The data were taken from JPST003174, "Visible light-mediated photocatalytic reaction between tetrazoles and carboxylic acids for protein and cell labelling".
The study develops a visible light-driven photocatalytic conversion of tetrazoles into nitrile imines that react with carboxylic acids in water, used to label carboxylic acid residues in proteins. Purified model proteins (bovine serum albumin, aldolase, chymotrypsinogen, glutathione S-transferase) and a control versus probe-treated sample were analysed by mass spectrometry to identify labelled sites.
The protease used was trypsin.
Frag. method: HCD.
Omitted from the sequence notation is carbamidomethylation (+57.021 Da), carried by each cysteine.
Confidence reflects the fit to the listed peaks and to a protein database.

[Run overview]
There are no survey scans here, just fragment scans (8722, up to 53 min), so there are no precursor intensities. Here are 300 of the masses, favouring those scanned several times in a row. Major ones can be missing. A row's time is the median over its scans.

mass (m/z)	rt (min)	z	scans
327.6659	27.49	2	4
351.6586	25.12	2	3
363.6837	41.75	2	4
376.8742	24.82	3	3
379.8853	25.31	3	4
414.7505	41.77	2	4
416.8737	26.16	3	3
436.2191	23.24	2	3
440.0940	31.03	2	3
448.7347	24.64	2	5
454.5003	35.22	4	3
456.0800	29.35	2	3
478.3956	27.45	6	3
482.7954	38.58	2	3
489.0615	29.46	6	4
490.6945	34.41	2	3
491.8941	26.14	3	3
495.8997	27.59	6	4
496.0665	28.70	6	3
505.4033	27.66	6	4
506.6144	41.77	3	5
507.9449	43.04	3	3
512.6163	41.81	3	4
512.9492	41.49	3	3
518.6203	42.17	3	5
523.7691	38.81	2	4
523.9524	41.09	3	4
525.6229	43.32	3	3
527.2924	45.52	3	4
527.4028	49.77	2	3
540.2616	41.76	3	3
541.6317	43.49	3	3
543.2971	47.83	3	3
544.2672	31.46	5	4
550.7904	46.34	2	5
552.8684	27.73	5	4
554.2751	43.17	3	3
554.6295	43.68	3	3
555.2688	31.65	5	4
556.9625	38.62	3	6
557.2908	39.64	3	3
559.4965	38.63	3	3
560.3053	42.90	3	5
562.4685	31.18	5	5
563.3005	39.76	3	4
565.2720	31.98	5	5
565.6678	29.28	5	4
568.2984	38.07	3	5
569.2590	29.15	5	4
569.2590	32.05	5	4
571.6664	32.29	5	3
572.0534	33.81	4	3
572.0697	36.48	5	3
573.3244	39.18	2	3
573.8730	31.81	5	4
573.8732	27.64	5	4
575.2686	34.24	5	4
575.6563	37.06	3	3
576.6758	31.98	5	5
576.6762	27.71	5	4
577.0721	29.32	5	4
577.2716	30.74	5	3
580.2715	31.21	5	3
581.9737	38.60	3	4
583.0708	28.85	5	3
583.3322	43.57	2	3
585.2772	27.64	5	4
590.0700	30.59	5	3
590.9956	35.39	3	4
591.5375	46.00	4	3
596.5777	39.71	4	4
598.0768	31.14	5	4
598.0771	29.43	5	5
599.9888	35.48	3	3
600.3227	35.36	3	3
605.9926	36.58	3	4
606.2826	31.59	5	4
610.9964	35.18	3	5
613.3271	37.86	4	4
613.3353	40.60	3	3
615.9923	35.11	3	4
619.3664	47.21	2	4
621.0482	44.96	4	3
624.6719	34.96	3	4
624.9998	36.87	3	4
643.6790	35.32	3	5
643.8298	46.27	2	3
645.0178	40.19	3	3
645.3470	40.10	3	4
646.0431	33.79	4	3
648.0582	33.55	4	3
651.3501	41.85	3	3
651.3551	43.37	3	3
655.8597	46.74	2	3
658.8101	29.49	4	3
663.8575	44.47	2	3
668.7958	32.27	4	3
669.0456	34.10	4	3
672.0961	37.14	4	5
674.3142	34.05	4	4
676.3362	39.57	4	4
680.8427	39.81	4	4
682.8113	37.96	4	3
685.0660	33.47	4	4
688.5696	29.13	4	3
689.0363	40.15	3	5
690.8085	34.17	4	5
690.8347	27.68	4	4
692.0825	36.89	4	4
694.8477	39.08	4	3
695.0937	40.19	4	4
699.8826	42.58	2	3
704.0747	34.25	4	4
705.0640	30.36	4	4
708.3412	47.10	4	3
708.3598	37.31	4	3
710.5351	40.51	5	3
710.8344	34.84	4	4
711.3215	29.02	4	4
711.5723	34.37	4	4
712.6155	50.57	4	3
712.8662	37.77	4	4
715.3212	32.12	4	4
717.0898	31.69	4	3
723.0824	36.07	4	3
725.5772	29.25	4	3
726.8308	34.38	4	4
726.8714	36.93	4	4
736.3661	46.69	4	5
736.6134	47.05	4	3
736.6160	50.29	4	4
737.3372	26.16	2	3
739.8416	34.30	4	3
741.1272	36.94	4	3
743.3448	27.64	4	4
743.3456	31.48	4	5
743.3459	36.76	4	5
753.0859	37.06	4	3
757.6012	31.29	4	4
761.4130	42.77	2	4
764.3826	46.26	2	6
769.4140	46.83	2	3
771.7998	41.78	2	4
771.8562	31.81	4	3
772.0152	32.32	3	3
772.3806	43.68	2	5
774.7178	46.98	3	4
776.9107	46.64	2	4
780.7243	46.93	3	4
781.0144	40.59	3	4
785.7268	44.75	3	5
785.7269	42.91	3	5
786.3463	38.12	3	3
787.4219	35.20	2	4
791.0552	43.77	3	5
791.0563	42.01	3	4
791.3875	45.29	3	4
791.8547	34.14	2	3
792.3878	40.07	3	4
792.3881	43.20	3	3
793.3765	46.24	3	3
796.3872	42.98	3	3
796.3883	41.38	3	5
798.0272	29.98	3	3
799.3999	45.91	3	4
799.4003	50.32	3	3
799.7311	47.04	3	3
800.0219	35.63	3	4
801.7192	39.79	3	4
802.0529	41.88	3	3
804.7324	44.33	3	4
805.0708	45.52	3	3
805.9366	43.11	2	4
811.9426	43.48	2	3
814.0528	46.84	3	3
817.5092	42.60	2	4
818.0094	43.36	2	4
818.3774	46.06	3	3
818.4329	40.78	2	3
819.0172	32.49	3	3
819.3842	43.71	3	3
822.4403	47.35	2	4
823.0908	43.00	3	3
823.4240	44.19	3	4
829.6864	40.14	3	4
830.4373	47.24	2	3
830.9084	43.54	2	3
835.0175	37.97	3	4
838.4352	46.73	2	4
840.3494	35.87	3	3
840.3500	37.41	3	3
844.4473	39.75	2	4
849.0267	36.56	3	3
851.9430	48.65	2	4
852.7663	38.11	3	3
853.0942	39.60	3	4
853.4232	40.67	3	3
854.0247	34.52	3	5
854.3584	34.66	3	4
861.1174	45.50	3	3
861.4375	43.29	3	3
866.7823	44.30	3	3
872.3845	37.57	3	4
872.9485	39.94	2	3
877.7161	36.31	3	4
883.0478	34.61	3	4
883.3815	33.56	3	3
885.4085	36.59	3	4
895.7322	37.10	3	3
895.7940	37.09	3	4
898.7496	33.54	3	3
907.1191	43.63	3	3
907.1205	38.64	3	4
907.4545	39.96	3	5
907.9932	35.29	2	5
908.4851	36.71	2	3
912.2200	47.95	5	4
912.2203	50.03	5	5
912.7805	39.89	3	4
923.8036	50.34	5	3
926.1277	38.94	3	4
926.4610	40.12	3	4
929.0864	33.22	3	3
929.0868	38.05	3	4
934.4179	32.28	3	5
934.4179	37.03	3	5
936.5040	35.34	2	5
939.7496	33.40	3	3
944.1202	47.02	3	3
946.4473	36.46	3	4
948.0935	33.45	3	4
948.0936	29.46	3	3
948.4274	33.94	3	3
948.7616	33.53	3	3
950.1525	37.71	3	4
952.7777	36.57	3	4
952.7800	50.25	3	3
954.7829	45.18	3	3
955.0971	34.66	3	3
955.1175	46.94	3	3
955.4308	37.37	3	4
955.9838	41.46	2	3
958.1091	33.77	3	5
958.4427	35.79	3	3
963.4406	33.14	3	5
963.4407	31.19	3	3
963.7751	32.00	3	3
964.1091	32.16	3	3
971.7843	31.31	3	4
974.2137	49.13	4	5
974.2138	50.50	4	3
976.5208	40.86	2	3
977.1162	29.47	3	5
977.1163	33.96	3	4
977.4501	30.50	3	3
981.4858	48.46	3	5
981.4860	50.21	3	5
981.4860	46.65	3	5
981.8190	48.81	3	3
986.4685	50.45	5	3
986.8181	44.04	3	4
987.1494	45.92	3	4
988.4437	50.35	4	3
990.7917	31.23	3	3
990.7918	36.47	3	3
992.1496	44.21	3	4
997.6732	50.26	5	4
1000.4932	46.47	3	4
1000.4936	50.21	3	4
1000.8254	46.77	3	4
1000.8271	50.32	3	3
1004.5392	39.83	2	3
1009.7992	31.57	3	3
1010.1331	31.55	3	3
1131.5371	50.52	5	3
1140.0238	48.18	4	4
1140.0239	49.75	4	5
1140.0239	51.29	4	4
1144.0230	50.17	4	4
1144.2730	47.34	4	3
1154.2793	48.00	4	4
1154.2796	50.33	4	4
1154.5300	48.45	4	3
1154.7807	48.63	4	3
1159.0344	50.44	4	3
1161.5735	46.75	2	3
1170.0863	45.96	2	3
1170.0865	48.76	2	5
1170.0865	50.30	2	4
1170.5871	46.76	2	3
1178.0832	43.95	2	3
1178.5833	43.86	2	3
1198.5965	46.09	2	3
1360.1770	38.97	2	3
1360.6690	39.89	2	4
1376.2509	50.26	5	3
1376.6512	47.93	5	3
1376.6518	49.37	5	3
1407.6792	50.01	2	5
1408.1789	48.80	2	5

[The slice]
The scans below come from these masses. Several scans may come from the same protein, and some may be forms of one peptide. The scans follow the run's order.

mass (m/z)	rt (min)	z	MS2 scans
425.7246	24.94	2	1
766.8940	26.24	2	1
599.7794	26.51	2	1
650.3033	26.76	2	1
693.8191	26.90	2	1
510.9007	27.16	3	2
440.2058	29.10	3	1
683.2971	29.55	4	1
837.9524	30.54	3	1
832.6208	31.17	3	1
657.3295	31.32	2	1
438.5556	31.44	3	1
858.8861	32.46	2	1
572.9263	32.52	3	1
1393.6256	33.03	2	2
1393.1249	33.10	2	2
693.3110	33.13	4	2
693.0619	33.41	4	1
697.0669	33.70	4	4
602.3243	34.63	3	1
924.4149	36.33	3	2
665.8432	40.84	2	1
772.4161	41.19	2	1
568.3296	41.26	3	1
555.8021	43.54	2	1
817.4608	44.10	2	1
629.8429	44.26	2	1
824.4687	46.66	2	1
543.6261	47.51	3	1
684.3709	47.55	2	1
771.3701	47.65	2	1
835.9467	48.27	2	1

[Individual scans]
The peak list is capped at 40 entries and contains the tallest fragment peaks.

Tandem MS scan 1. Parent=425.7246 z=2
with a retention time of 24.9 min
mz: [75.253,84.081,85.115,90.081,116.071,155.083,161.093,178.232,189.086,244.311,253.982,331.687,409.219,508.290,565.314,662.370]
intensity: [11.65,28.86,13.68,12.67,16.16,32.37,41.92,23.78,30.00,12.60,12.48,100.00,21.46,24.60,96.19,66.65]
Peptide: STPGVYAR (confidence 99%)
Fragment ions:
m/z 331.69: y6²⁺
m/z 565.31: y5
m/z 662.37: y6
m/z 161.09: a2
m/z 155.08: int PG
m/z 189.09: b2
m/z 508.29: y4
m/z 409.22: y3

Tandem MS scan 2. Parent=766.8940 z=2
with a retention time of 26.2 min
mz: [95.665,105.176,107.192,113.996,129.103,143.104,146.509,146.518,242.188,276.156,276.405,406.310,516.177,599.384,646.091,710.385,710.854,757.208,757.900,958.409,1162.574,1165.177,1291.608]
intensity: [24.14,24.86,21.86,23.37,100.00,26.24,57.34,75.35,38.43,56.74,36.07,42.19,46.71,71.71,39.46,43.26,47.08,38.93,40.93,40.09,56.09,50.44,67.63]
Peptide: LKECCDKPILEK (confidence 45%); else LKECCDKPLLEK (confidence 45%)
These differ only by I and L, which have the same mass.
Fragment ions for the leading candidate:
m/z 129.10: y1-H2O
m/z 599.38: y5
m/z 1291.61: y10
m/z 276.16: y2
m/z 1162.57: y9
m/z 757.90: p-H2O²⁺
m/z 242.19: b2

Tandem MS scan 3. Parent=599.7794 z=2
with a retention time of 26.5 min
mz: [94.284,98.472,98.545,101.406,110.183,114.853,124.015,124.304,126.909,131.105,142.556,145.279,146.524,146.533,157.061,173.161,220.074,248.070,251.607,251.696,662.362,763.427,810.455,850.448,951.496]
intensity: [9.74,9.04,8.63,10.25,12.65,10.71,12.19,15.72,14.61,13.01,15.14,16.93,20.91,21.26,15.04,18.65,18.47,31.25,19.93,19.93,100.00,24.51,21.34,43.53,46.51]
Peptide: CSTSTPGVYAR (confidence 75%)
Fragment ions:
m/z 662.36: y6
m/z 951.50: y9
m/z 850.45: y8
m/z 248.07: b2
m/z 220.07: a2

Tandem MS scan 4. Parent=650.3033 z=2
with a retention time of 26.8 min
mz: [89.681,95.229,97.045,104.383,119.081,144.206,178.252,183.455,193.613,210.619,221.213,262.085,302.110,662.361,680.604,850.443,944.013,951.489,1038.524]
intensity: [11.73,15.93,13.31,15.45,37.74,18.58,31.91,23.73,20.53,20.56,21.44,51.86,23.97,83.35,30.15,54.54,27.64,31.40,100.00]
Peptide: TCSTSTPGVYAR (confidence 90%)
Fragment ions:
m/z 1038.52: y10
m/z 662.36: y6
m/z 850.44: y8
m/z 262.09: b2
m/z 951.49: y9

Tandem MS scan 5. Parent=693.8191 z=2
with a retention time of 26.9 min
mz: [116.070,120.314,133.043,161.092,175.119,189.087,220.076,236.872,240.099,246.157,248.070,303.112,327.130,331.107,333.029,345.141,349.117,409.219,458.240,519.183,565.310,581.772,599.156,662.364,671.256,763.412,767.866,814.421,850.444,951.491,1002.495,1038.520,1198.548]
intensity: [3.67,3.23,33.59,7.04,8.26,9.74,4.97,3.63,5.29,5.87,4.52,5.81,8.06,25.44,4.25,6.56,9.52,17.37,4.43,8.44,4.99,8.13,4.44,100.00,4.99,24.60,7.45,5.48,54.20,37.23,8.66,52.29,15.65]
Compared with scan 4, the neutral mass is about 87.03 Da heavier. Shared peaks include scan 4's y6, y8, y9 and y10. Moved by the same mass: that scan's b2 to 349.12 (b3 here).
Peptide: STCSTSTPGVYAR (confidence 99%)
Fragment ions:
m/z 662.36: y6
m/z 850.44: y8
m/z 1038.52: y10
m/z 951.49: y9
m/z 133.04: C(cam) immonium
m/z 331.11: b3-H2O
m/z 763.41: y7
m/z 409.22: y3
m/z 1198.55: y11
m/z 189.09: b2
m/z 349.12: b3
m/z 519.18: b5-H2O
m/z 175.12: y1
m/z 161.09: a2
m/z 246.16: y2
m/z 565.31: y5
m/z 220.08: int CS-CO
m/z 248.07: int CS

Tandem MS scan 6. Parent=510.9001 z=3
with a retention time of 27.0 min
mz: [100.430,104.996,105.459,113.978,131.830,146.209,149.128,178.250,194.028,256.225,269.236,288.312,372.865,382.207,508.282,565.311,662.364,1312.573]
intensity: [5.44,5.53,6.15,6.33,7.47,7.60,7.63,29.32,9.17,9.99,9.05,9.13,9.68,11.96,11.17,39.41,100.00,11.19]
Against scan 1, the neutral mass is about 680.24 Da heavier. Shared peaks include that scan's y4, y5 and y6.
Peptide: GSSTCSTSTPGVYAR (confidence 90%)
Fragment ions:
m/z 662.36: y6
m/z 565.31: y5
m/z 382.21: y7²⁺
m/z 508.28: y4

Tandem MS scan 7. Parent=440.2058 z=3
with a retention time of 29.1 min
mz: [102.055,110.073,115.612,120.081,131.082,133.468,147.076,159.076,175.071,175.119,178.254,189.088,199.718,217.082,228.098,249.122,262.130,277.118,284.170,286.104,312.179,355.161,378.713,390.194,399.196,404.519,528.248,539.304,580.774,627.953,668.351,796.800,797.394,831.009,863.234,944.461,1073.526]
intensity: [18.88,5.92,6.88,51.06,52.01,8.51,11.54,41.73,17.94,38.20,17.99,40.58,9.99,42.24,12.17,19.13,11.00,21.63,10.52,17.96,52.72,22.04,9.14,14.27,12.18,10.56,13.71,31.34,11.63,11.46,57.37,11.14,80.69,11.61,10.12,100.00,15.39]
Peptide: ASSEFEENLHR (confidence 99%)
Fragment ions:
m/z 944.46: y7
m/z 797.39: y6
m/z 668.35: y5
m/z 312.18: y2
m/z 131.08: a2
m/z 120.08: F immonium
m/z 217.08: int SE
m/z 159.08: b2
m/z 189.09: int SE-CO
m/z 175.12: y1
m/z 539.30: y4
m/z 277.12: int EF
m/z 249.12: int EF-CO
m/z 102.06: E immonium
m/z 175.07: int SS
m/z 390.19: y6-H2O²⁺
m/z 528.25: y8-H2O²⁺
m/z 399.20: y6²⁺
m/z 228.10: b3-H2O
m/z 580.77: y9²⁺
m/z 147.08: int SS-CO
m/z 110.07: H immonium

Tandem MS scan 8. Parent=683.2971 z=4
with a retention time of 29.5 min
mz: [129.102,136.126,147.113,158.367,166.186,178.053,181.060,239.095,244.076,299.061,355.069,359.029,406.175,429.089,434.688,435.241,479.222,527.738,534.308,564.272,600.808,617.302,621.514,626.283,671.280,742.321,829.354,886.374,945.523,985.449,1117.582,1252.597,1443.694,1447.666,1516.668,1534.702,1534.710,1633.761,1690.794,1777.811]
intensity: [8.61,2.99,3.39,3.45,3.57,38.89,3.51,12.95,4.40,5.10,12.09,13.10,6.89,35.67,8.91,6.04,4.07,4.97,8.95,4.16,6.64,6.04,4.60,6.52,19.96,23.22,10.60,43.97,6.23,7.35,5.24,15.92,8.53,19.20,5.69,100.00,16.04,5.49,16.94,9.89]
Peptide: NKEALCIENSSNSSSDEDEEEKSK as its M+1 isotope (confidence 55%)
Fragment ions:
m/z 1534.70: b14
m/z 886.37: y16²⁺
m/z 742.32: y13²⁺
m/z 1447.67: b13
m/z 829.35: y15²⁺
m/z 129.10: y1-H2O
m/z 1516.67: b14-H2O
m/z 147.11: y1

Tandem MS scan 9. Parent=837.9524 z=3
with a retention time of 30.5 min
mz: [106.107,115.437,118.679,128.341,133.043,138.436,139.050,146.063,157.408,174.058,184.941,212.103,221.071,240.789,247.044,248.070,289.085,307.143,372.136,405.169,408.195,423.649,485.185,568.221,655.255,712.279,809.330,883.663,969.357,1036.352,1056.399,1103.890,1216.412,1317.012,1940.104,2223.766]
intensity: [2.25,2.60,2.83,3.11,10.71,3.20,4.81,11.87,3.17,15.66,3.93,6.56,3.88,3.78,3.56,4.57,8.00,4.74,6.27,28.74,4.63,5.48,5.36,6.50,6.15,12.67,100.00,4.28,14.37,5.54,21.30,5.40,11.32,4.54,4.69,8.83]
Peptide: [Acetyl]-MDPNCSCSTGGSCSCPGSCTCK (confidence 99%)
Fragment ions:
m/z 809.33: y7
m/z 405.17: y7²⁺
m/z 1056.40: y9
m/z 174.06: b1
m/z 969.36: y8
m/z 712.28: y6
m/z 146.06: a1
m/z 1216.41: y10
m/z 133.04: C(cam) immonium
m/z 2223.77: y20
m/z 289.09: b2
m/z 212.10: int PN
m/z 568.22: y4
m/z 372.14: int PNC
m/z 655.26: y5
m/z 1103.89: y20-NH3²⁺
m/z 485.19: y8²⁺
m/z 307.14: y2
m/z 408.20: y3
m/z 248.07: int CS

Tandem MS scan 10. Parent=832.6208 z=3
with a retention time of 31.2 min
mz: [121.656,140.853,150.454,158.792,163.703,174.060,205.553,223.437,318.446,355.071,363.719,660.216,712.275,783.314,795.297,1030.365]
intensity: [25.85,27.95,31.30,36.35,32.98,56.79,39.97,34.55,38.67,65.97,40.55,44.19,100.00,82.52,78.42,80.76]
Peptide: [Acetyl]-MDPNCSCPTGGSCSCAGSCTCK (confidence 90%)
Fragment ions:
m/z 712.28: y6
m/z 783.31: y7
m/z 1030.37: y9
m/z 795.30: y15²⁺
m/z 174.06: b1
m/z 660.22: b5

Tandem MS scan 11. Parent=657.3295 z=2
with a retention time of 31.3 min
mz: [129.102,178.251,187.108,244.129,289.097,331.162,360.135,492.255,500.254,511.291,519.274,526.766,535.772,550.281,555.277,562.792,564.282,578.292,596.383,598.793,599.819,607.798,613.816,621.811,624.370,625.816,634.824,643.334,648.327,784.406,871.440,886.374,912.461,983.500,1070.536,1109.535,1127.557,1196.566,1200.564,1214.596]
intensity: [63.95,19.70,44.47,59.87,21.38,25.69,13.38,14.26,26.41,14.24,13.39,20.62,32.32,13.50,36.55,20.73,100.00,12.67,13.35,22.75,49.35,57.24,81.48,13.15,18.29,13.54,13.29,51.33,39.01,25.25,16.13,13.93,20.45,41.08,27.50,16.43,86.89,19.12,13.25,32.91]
Peptide: SVGSPDQLM[Oxidation]VHK (confidence 70%)
Fragment ions:
m/z 564.28: y10²⁺
m/z 1127.56: y10
m/z 613.82: y11²⁺
m/z 129.10: y1-H2O
m/z 244.13: b3
m/z 187.11: b2
m/z 983.50: y8
m/z 648.33: p-H2O²⁺
m/z 555.28: y10-H2O²⁺
m/z 535.77: y9²⁺
m/z 1070.54: y9
m/z 331.16: b4
m/z 526.77: y9-H2O²⁺
m/z 1109.54: y10-H2O
m/z 492.26: y8²⁺

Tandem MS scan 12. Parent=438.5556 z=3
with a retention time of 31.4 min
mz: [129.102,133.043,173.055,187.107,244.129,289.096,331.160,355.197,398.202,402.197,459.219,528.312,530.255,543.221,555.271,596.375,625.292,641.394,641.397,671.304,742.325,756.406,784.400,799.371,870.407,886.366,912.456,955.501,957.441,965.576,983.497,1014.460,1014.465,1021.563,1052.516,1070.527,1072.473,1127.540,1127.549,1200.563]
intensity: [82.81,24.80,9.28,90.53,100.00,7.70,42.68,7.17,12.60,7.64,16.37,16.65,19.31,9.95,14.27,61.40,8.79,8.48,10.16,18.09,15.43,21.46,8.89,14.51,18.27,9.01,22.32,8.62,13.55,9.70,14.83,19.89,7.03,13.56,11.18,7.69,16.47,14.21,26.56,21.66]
Peptide: no confident match

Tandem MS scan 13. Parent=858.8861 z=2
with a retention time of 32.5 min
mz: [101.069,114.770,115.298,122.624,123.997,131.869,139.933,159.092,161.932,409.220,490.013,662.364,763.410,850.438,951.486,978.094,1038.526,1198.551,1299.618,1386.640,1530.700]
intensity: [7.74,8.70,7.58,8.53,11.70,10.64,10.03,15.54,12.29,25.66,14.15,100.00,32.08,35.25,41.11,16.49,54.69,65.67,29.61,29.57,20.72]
Against scan 5, this peptide measures about 330.13 Da heavier. The peaks in common include scan 5's y3, y6, y7, y8, y9, y10 and y11.
Peptide: WGSSTCSTSTPGVYAR (confidence 99%)
Fragment ions:
m/z 662.36: y6
m/z 1198.55: y11
m/z 1038.53: y10
m/z 951.49: y9
m/z 850.44: y8
m/z 763.41: y7
m/z 1299.62: y12
m/z 1386.64: y13
m/z 409.22: y3
m/z 1530.70: y15
m/z 159.09: W immonium

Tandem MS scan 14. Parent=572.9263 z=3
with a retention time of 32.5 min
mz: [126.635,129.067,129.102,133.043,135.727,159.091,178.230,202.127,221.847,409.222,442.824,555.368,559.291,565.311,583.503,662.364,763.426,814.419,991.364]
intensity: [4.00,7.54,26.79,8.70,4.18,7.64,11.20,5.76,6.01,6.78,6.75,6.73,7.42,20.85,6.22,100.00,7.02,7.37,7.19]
Relative to scan 5, this peptide measures about 330.13 Da heavier. The peaks in common include that scan's y3, y5 and y6.
Peptide: WGSSTCSTSTPGVYAR (confidence 60%)
Fragment ions:
m/z 662.36: y6
m/z 565.31: y5
m/z 133.04: C(cam) immonium
m/z 159.09: W immonium
m/z 409.22: y3

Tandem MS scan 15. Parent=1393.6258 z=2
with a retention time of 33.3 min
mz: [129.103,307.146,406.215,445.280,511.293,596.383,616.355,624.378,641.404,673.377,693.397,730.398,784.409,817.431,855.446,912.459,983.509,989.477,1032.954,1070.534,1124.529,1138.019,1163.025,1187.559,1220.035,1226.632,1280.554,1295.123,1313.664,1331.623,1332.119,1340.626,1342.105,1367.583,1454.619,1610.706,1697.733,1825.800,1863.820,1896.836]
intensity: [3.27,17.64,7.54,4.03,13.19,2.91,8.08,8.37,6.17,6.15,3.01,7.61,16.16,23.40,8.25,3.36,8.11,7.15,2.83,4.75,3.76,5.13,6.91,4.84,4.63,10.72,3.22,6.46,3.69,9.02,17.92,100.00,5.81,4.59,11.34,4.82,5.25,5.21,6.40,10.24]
Peptide: TM[Oxidation]LCAGDARGQKDSCQGDSGGPLVCK as its M+2 isotope (confidence 90%)
Fragment ions:
m/z 817.43: y8
m/z 307.15: y2
m/z 616.36: y5
m/z 730.40: y7
m/z 406.22: y3
m/z 989.48: y10
m/z 673.38: y6
m/z 1342.11: y25²⁺
m/z 129.10: y1-H2O

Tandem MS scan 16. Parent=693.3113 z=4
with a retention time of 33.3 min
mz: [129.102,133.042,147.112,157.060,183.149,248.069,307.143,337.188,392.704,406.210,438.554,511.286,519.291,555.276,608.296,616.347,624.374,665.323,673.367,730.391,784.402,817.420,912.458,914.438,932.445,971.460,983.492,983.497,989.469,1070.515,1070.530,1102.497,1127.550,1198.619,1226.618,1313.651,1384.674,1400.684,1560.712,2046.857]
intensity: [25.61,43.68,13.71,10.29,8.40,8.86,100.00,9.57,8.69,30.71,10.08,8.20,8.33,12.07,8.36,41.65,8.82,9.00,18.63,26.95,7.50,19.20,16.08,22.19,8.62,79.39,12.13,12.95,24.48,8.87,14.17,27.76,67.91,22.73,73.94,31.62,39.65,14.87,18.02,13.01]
Peptide: TMLCAGDARGQKDSCQGDSGGPLVCK as its M+2 isotope (confidence 90%)
Fragment ions:
m/z 307.14: y2
m/z 971.46: y10-H2O
m/z 133.04: C(cam) immonium
m/z 616.35: y5
m/z 406.21: y3
m/z 730.39: y7
m/z 129.10: y1-H2O
m/z 989.47: y10
m/z 914.44: y9-H2O
m/z 817.42: y8
m/z 673.37: y6
m/z 147.11: y1
m/z 337.19: y6²⁺
m/z 248.07: int SC
m/z 932.45: y9
m/z 519.29: y4

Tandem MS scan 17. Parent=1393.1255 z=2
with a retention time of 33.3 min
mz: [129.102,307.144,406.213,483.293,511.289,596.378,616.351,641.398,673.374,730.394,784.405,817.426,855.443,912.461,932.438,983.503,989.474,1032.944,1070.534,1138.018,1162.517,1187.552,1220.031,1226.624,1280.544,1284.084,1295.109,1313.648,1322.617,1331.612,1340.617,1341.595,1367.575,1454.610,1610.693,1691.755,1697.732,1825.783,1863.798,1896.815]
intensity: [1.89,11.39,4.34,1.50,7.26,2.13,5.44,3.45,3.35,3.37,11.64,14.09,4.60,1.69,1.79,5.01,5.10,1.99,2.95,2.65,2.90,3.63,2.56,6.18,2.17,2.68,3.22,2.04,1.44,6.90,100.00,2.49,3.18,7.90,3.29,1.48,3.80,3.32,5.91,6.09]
Peptide: TM[Oxidation]LCAGDARGQKDSCQGDSGGPLVCK as its M+1 isotope (confidence 85%)
Fragment ions:
m/z 817.43: y8
m/z 307.14: y2
m/z 616.35: y5
m/z 989.47: y10
m/z 406.21: y3
m/z 730.39: y7
m/z 673.37: y6
m/z 129.10: y1-H2O

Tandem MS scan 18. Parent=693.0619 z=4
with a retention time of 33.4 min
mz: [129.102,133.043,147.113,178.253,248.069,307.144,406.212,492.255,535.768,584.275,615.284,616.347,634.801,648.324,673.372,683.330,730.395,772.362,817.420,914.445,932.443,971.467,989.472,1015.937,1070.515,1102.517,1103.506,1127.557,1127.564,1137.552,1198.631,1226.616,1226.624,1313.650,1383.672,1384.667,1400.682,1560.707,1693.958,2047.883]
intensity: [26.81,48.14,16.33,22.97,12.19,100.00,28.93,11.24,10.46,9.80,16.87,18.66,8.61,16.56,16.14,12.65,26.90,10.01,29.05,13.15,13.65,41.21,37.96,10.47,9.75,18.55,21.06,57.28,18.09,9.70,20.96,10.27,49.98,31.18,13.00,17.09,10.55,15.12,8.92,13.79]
Peptide: TMLCAGDARGQKDSCQGDSGGPLVCK as its M+1 isotope (confidence 90%)
Fragment ions:
m/z 307.14: y2
m/z 133.04: C(cam) immonium
m/z 971.47: y10-H2O
m/z 989.47: y10
m/z 817.42: y8
m/z 406.21: y3
m/z 730.40: y7
m/z 129.10: y1-H2O
m/z 616.35: y5
m/z 147.11: y1
m/z 673.37: y6
m/z 932.44: y9
m/z 914.45: y9-H2O

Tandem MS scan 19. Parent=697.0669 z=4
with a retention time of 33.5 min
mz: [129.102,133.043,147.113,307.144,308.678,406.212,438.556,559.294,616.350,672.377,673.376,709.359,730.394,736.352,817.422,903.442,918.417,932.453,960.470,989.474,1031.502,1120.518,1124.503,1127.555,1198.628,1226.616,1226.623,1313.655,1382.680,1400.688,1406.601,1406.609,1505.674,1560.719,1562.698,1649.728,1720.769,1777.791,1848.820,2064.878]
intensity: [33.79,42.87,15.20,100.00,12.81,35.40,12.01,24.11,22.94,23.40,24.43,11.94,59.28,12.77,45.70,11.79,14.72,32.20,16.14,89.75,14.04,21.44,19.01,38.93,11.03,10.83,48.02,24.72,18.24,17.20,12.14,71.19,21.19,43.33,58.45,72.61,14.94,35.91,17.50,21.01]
Peptide: TM[Oxidation]LCAGDARGQKDSCQGDSGGPLVCK as its M+1 isotope (confidence 85%)
Fragment ions:
m/z 307.14: y2
m/z 989.47: y10
m/z 730.39: y7
m/z 817.42: y8
m/z 133.04: C(cam) immonium
m/z 406.21: y3
m/z 129.10: y1-H2O
m/z 932.45: y9
m/z 673.38: y6
m/z 616.35: y5
m/z 147.11: y1
m/z 308.68: y5²⁺

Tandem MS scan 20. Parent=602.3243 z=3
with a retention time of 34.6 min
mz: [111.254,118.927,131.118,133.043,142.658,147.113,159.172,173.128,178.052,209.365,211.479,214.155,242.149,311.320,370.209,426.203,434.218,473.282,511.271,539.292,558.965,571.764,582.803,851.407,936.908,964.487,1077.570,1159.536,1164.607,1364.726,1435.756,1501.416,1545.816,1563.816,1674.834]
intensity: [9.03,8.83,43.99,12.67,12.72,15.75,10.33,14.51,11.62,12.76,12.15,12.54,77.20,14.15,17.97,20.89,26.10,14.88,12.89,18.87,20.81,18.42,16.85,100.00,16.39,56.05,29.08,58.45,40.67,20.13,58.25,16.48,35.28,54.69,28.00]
Peptide: LQQASLSLLSNTNCKK (confidence 75%)
Fragment ions:
m/z 851.41: y7
m/z 242.15: b2
m/z 1435.76: y13
m/z 964.49: y8
m/z 1563.82: y14
m/z 1164.61: y10
m/z 1545.82: y14-H2O
m/z 1077.57: y9
m/z 1674.83: y15-NH3
m/z 426.20: y7²⁺
m/z 1364.73: y12
m/z 539.29: y9²⁺
m/z 370.21: b3
m/z 582.80: y10²⁺
m/z 147.11: y1
m/z 133.04: C(cam) immonium
m/z 214.16: a2

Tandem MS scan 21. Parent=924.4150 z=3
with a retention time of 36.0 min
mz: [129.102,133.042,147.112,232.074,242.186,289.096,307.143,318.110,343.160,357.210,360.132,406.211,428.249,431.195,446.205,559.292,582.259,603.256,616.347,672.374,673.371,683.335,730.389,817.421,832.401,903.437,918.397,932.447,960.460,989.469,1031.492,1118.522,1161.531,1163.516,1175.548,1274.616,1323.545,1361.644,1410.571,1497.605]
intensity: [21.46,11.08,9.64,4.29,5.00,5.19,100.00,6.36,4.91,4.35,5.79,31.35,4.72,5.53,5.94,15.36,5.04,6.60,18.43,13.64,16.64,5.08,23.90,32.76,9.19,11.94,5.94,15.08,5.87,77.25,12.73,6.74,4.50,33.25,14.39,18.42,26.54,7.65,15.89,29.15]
Peptide: TMLCAGDARGQKDSCQGDSGGPLVCK as its M+3 isotope (confidence 90%)
Fragment ions:
m/z 307.14: y2
m/z 989.47: y10
m/z 817.42: y8
m/z 406.21: y3
m/z 730.39: y7
m/z 129.10: y1-H2O
m/z 616.35: y5
m/z 673.37: y6
m/z 932.45: y9
m/z 133.04: C(cam) immonium
m/z 147.11: y1
m/z 289.10: int CQ
m/z 232.07: int CA

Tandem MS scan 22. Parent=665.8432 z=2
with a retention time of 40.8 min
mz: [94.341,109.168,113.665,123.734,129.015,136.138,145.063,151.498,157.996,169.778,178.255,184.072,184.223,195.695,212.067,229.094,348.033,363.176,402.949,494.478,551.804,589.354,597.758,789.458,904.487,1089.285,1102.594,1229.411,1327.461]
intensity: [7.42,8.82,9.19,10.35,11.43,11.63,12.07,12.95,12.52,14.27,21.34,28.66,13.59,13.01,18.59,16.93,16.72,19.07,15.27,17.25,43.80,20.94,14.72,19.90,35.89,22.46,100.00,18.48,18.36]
Peptide: NNPTDSILLMGR (confidence 90%)
Fragment ions:
m/z 1102.59: y10
m/z 551.80: y10²⁺
m/z 904.49: y8
m/z 589.35: y5
m/z 789.46: y7
m/z 363.18: y3
m/z 212.07: b2-NH3
m/z 229.09: b2

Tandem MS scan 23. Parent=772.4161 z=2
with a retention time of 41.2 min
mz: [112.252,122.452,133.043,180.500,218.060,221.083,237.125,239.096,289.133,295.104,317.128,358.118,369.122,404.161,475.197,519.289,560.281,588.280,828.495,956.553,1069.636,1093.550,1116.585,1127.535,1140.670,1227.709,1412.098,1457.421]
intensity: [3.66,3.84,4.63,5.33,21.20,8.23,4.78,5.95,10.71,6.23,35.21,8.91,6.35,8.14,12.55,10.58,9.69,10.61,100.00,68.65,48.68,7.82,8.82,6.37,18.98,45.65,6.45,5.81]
Peptide: CGVSAIQPVLSGLSR (confidence 75%)
Fragment ions:
m/z 828.50: y8
m/z 956.55: y9
m/z 1069.64: y10
m/z 1227.71: y12
m/z 317.13: b3
m/z 218.06: b2
m/z 1140.67: y11
m/z 475.20: b5
m/z 289.13: a3
m/z 588.28: b6
m/z 519.29: y5
m/z 404.16: b4
m/z 133.04: a1

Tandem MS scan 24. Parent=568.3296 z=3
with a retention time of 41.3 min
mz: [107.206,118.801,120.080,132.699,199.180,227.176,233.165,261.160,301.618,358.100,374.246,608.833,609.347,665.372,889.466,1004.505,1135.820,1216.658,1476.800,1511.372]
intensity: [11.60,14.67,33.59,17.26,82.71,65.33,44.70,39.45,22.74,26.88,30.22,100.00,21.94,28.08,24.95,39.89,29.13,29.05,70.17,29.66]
Peptide: ILFILVDSGVKQNEK (confidence 90%)
Fragment ions:
m/z 608.83: y11²⁺
m/z 199.18: a2
m/z 1476.80: y13
m/z 227.18: b2
m/z 233.17: int LF-CO
m/z 1004.51: y9
m/z 261.16: int LF
m/z 120.08: F immonium
m/z 374.25: b3
m/z 1216.66: y11
m/z 665.37: y12²⁺
m/z 889.47: y8

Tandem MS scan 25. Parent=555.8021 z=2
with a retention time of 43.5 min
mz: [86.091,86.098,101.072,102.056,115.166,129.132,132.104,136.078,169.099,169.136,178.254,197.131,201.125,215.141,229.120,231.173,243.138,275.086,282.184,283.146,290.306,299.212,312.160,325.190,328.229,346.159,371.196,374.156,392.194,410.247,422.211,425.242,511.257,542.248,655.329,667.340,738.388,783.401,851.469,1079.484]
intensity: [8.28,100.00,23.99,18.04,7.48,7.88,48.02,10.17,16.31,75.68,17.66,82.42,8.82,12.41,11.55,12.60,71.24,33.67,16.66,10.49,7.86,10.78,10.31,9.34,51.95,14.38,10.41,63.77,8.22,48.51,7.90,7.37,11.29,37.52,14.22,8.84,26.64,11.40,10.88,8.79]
Peptide: GCGVPAIQPVL (confidence 99%)
Fragment ions:
m/z 86.10: L/I immonium
m/z 374.16: b4
m/z 328.23: y3
m/z 410.25: int PAIQ
m/z 132.10: y1
m/z 542.25: b6
m/z 275.09: b3
m/z 101.07: Q immonium
m/z 282.18: int PAI
m/z 346.16: a4
m/z 655.33: b7
m/z 231.17: y2
m/z 783.40: b8
m/z 325.19: int QPV

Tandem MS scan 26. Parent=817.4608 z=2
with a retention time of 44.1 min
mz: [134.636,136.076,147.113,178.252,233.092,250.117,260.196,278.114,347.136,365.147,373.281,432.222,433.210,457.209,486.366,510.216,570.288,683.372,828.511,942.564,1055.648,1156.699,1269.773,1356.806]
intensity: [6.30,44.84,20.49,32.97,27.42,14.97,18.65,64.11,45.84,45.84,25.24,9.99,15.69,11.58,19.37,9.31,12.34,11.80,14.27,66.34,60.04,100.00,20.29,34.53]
Peptide: YNSLTINNDILLLK (confidence 75%)
Fragment ions:
m/z 1156.70: y10
m/z 942.56: y8
m/z 278.11: b2
m/z 1055.65: y9
m/z 347.14: b3-H2O
m/z 365.15: b3
m/z 136.08: Y immonium
m/z 1356.81: y12
m/z 373.28: y3
m/z 147.11: y1
m/z 1269.77: y11
m/z 486.37: y4
m/z 260.20: y2
m/z 250.12: a2
m/z 828.51: y7

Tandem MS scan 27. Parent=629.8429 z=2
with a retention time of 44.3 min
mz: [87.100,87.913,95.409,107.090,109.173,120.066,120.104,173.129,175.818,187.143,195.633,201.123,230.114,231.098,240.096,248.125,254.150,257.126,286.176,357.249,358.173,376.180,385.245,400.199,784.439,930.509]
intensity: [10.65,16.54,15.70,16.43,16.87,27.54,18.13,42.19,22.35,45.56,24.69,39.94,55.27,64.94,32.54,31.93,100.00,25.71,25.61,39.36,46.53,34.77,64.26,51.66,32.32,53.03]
Peptide: VTALVNWVQQT (confidence 99%)
Fragment ions:
m/z 254.15: b3-H2O
m/z 231.10: y2-NH3
m/z 385.25: b4
m/z 230.11: y2-H2O
m/z 400.20: int VNW
m/z 358.17: y3-H2O
m/z 173.13: a2
m/z 201.12: b2
m/z 357.25: a4
m/z 376.18: y3
m/z 784.44: b7
m/z 248.13: y2
m/z 120.07: y1
m/z 257.13: int QQ
m/z 286.18: int TAL

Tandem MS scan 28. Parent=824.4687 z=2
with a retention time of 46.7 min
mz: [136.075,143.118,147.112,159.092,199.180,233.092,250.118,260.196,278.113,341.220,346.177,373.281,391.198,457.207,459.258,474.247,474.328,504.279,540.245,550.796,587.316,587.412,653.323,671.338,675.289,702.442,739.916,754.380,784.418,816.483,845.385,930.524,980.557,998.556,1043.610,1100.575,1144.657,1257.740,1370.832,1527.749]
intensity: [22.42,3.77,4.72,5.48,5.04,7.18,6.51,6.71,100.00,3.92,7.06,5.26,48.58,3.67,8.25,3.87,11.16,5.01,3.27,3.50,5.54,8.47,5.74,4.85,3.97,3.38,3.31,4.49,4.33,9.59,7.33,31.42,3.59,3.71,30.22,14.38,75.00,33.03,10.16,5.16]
Peptide: YNLLTINNDITLLK (confidence 75%)
Fragment ions:
m/z 278.11: b2
m/z 1144.66: y10
m/z 391.20: b3
m/z 1257.74: y11
m/z 930.52: y8
m/z 1043.61: y9
m/z 136.08: Y immonium
m/z 474.33: y4
m/z 1370.83: y12
m/z 816.48: y7
m/z 587.41: y5
m/z 260.20: y2
m/z 250.12: a2
m/z 587.32: b5-H2O
m/z 373.28: y3
m/z 504.28: b4
m/z 147.11: y1
m/z 341.22: int NLL
m/z 457.21: int INND
m/z 702.44: y6

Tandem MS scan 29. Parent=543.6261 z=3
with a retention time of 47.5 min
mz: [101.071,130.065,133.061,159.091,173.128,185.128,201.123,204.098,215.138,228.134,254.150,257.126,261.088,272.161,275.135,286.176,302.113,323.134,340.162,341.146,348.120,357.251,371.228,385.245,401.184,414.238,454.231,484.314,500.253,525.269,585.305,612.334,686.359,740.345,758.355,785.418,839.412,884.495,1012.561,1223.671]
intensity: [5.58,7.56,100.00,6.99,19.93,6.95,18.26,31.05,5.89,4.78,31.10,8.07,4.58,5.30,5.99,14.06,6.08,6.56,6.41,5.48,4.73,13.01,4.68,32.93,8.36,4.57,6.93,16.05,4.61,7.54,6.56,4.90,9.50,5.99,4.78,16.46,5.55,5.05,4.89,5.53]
Peptide: VTALVN[Deamidated]WVQQTLAAN (confidence 95%)
Fragment ions:
m/z 133.06: y1
m/z 385.25: b4
m/z 254.15: b3-H2O
m/z 204.10: y2
m/z 173.13: a2
m/z 201.12: b2
m/z 785.42: b7
m/z 484.31: b5
m/z 286.18: int TAL
m/z 357.25: a4
m/z 401.18: int VN[Deamidated]W
m/z 257.13: y3-H2O
m/z 159.09: W immonium
m/z 185.13: int AL
m/z 302.11: int N[Deamidated]W
m/z 275.14: y3
m/z 215.14: int TL
m/z 101.07: Q immonium
m/z 272.16: b3
m/z 884.50: b8
m/z 228.13: int VQ
m/z 500.25: int VN[Deamidated]WV
m/z 414.24: int QTLA

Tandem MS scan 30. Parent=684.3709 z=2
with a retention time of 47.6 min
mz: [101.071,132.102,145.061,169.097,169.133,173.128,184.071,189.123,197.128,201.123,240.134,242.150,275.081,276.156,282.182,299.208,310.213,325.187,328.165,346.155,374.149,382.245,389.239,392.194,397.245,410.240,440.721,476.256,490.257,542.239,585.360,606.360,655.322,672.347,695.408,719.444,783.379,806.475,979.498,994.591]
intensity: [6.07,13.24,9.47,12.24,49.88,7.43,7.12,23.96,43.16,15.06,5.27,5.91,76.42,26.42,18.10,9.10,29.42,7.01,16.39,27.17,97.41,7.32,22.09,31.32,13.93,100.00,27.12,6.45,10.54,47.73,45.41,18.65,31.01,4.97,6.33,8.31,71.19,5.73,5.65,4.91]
Compared with scan 25, this peptide measures about 257.14 Da heavier. Shared peaks include that scan's b3, b4, b6, b7 and y1. Moved by the same mass: scan 25's y3 to 585.36 (y6 here).
Peptide: GCGVPAIQPVLSGL (confidence 99%)
Fragment ions:
m/z 410.24: int PAIQ
m/z 374.15: b4
m/z 275.08: b3
m/z 783.38: b8
m/z 169.13: int VP-CO
m/z 542.24: b6
m/z 585.36: y6
m/z 197.13: int VP
m/z 655.32: b7
m/z 310.21: int PVL
m/z 346.16: a4
m/z 276.16: y3
m/z 189.12: y2
m/z 389.24: y4
m/z 606.36: int PAIQPV
m/z 282.18: int PAI
m/z 201.12: int LS
m/z 397.25: int PVLS
m/z 132.10: y1
m/z 169.10: int PA
m/z 145.06: int SG
m/z 173.13: int LS-CO
m/z 325.19: int QPV
m/z 695.41: y7-H2O
m/z 101.07: Q immonium
m/z 242.15: int IQ
m/z 979.50: b10
m/z 994.59: y10

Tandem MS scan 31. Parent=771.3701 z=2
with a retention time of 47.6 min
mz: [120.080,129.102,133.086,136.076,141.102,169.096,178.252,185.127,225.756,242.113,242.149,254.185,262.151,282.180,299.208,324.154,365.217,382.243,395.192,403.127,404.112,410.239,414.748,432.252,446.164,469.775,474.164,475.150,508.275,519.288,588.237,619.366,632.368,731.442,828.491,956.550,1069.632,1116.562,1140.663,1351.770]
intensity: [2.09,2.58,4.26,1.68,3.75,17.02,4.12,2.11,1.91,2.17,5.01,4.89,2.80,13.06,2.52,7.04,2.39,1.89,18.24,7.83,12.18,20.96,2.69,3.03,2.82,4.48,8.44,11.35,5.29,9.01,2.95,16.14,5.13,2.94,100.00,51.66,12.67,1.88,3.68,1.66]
Peptide: unidentified

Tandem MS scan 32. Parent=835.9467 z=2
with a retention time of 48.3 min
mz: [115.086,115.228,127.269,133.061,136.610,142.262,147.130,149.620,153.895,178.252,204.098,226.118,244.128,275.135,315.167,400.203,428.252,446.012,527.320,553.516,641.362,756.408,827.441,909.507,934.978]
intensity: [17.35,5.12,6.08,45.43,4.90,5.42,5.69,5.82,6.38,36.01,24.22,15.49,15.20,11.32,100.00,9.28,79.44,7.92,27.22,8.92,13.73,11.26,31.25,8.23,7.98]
Relative to scan 29, the neutral mass is about 42.02 Da heavier. The peaks in common include scan 29's y1, y2 and y3. Shifted by that mass: scan 29's b7 to 827.44.
Peptide: [Carbamyl]-VTALVNWVQQTLAAN (confidence 90%)
Fragment ions:
m/z 315.17: b3
m/z 428.25: b4
m/z 133.06: y1
m/z 827.44: b7
m/z 527.32: b5
m/z 204.10: y2
m/z 115.09: a1
m/z 226.12: b2-H2O
m/z 244.13: b2
m/z 641.36: b6
m/z 275.14: y3

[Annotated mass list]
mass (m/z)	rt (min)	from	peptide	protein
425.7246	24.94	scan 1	STPGVYAR	Chymotrypsinogen A (P00766)
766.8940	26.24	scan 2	LKECCDKPILEK (I or L uncertain)	ALB
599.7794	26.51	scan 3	CSTSTPGVYAR (uncertain)	Chymotrypsinogen A (P00766), if the peptide is right
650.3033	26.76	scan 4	TCSTSTPGVYAR	Chymotrypsinogen A (P00766)
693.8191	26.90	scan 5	STCSTSTPGVYAR	Chymotrypsinogen A (P00766)
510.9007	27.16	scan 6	GSSTCSTSTPGVYAR	Chymotrypsinogen A (P00766)
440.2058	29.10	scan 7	ASSEFEENLHR	ERP27
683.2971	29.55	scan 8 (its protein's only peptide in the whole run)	NKEALCIENSSNSSSDEDEEEKSK as its M+1 isotope (uncertain)	ARID4B, if the peptide is right (rests on one peptide)
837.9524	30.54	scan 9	[Acetyl]-MDPNCSCSTGGSCSCPGSCTCK	MT1E
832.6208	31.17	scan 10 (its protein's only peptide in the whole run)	[Acetyl]-MDPNCSCPTGGSCSCAGSCTCK	MT1A (rests on one peptide)
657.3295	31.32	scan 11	SVGSPDQLM[Oxidation]VHK (uncertain)	EIF2AK4, if the peptide is right
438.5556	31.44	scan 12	not assigned	-
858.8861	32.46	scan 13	WGSSTCSTSTPGVYAR	Chymotrypsinogen A (P00766)
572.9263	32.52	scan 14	WGSSTCSTSTPGVYAR (uncertain)	Chymotrypsinogen A (P00766), if the peptide is right
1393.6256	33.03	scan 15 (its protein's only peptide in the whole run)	TM[Oxidation]LCAGDARGQKDSCQGDSGGPLVCK as its M+2 isotope	GZMK (rests on one peptide)
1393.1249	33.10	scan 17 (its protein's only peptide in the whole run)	TM[Oxidation]LCAGDARGQKDSCQGDSGGPLVCK as its M+1 isotope	GZMK (rests on one peptide)
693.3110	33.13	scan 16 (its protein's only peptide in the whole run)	TMLCAGDARGQKDSCQGDSGGPLVCK as its M+2 isotope	GZMK (rests on one peptide)
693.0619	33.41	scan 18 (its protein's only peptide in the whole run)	TMLCAGDARGQKDSCQGDSGGPLVCK as its M+1 isotope	GZMK (rests on one peptide)
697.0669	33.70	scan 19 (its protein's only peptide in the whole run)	TM[Oxidation]LCAGDARGQKDSCQGDSGGPLVCK as its M+1 isotope	GZMK (rests on one peptide)
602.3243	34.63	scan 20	LQQASLSLLSNTNCKK (uncertain)	-
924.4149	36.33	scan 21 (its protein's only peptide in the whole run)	TMLCAGDARGQKDSCQGDSGGPLVCK as its M+3 isotope	GZMK (rests on one peptide)
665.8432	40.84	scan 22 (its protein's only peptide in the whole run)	NNPTDSILLMGR	SERPINI2 (rests on one peptide)
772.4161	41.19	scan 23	CGVSAIQPVLSGLSR (uncertain)	-
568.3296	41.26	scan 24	ILFILVDSGVKQNEK	ERP27
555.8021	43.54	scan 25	GCGVPAIQPVL	chymotrypsin (A0AAA9S678)
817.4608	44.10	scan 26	YNSLTINNDILLLK (uncertain)	-
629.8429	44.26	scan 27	VTALVNWVQQT	Chymotrypsinogen A (P00766)
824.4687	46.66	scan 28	YNLLTINNDITLLK (uncertain)	-
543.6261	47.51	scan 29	VTALVN[Deamidated]WVQQTLAAN	Chymotrypsinogen A (P00766)
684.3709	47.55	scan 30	GCGVPAIQPVLSGL	chymotrypsin (A0AAA9S678)
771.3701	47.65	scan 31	not assigned	-
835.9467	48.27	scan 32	[Carbamyl]-VTALVNWVQQTLAAN	Chymotrypsinogen A (P00766)

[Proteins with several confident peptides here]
- Scans 1, 4, 5, 6, 13, 27, 29 and 32: 7 peptides of Chymotrypsinogen A (P00766, Bos taurus). These scans cover residues 215-245 of its 245 residues. Scans 3 and 14 may belong here too.
- Scans 7 and 24: 2 peptides of Endoplasmic reticulum resident protein 27 (ERP27, Q32L47, Bos taurus). These scans cover residues 170-180 and 192-206 of its 272 residues.
- Scans 25 and 30: 2 peptides of chymotrypsin (LOC100848132, A0AAA9S678, Bos taurus). These scans cover residues 55-68 of its 300 residues.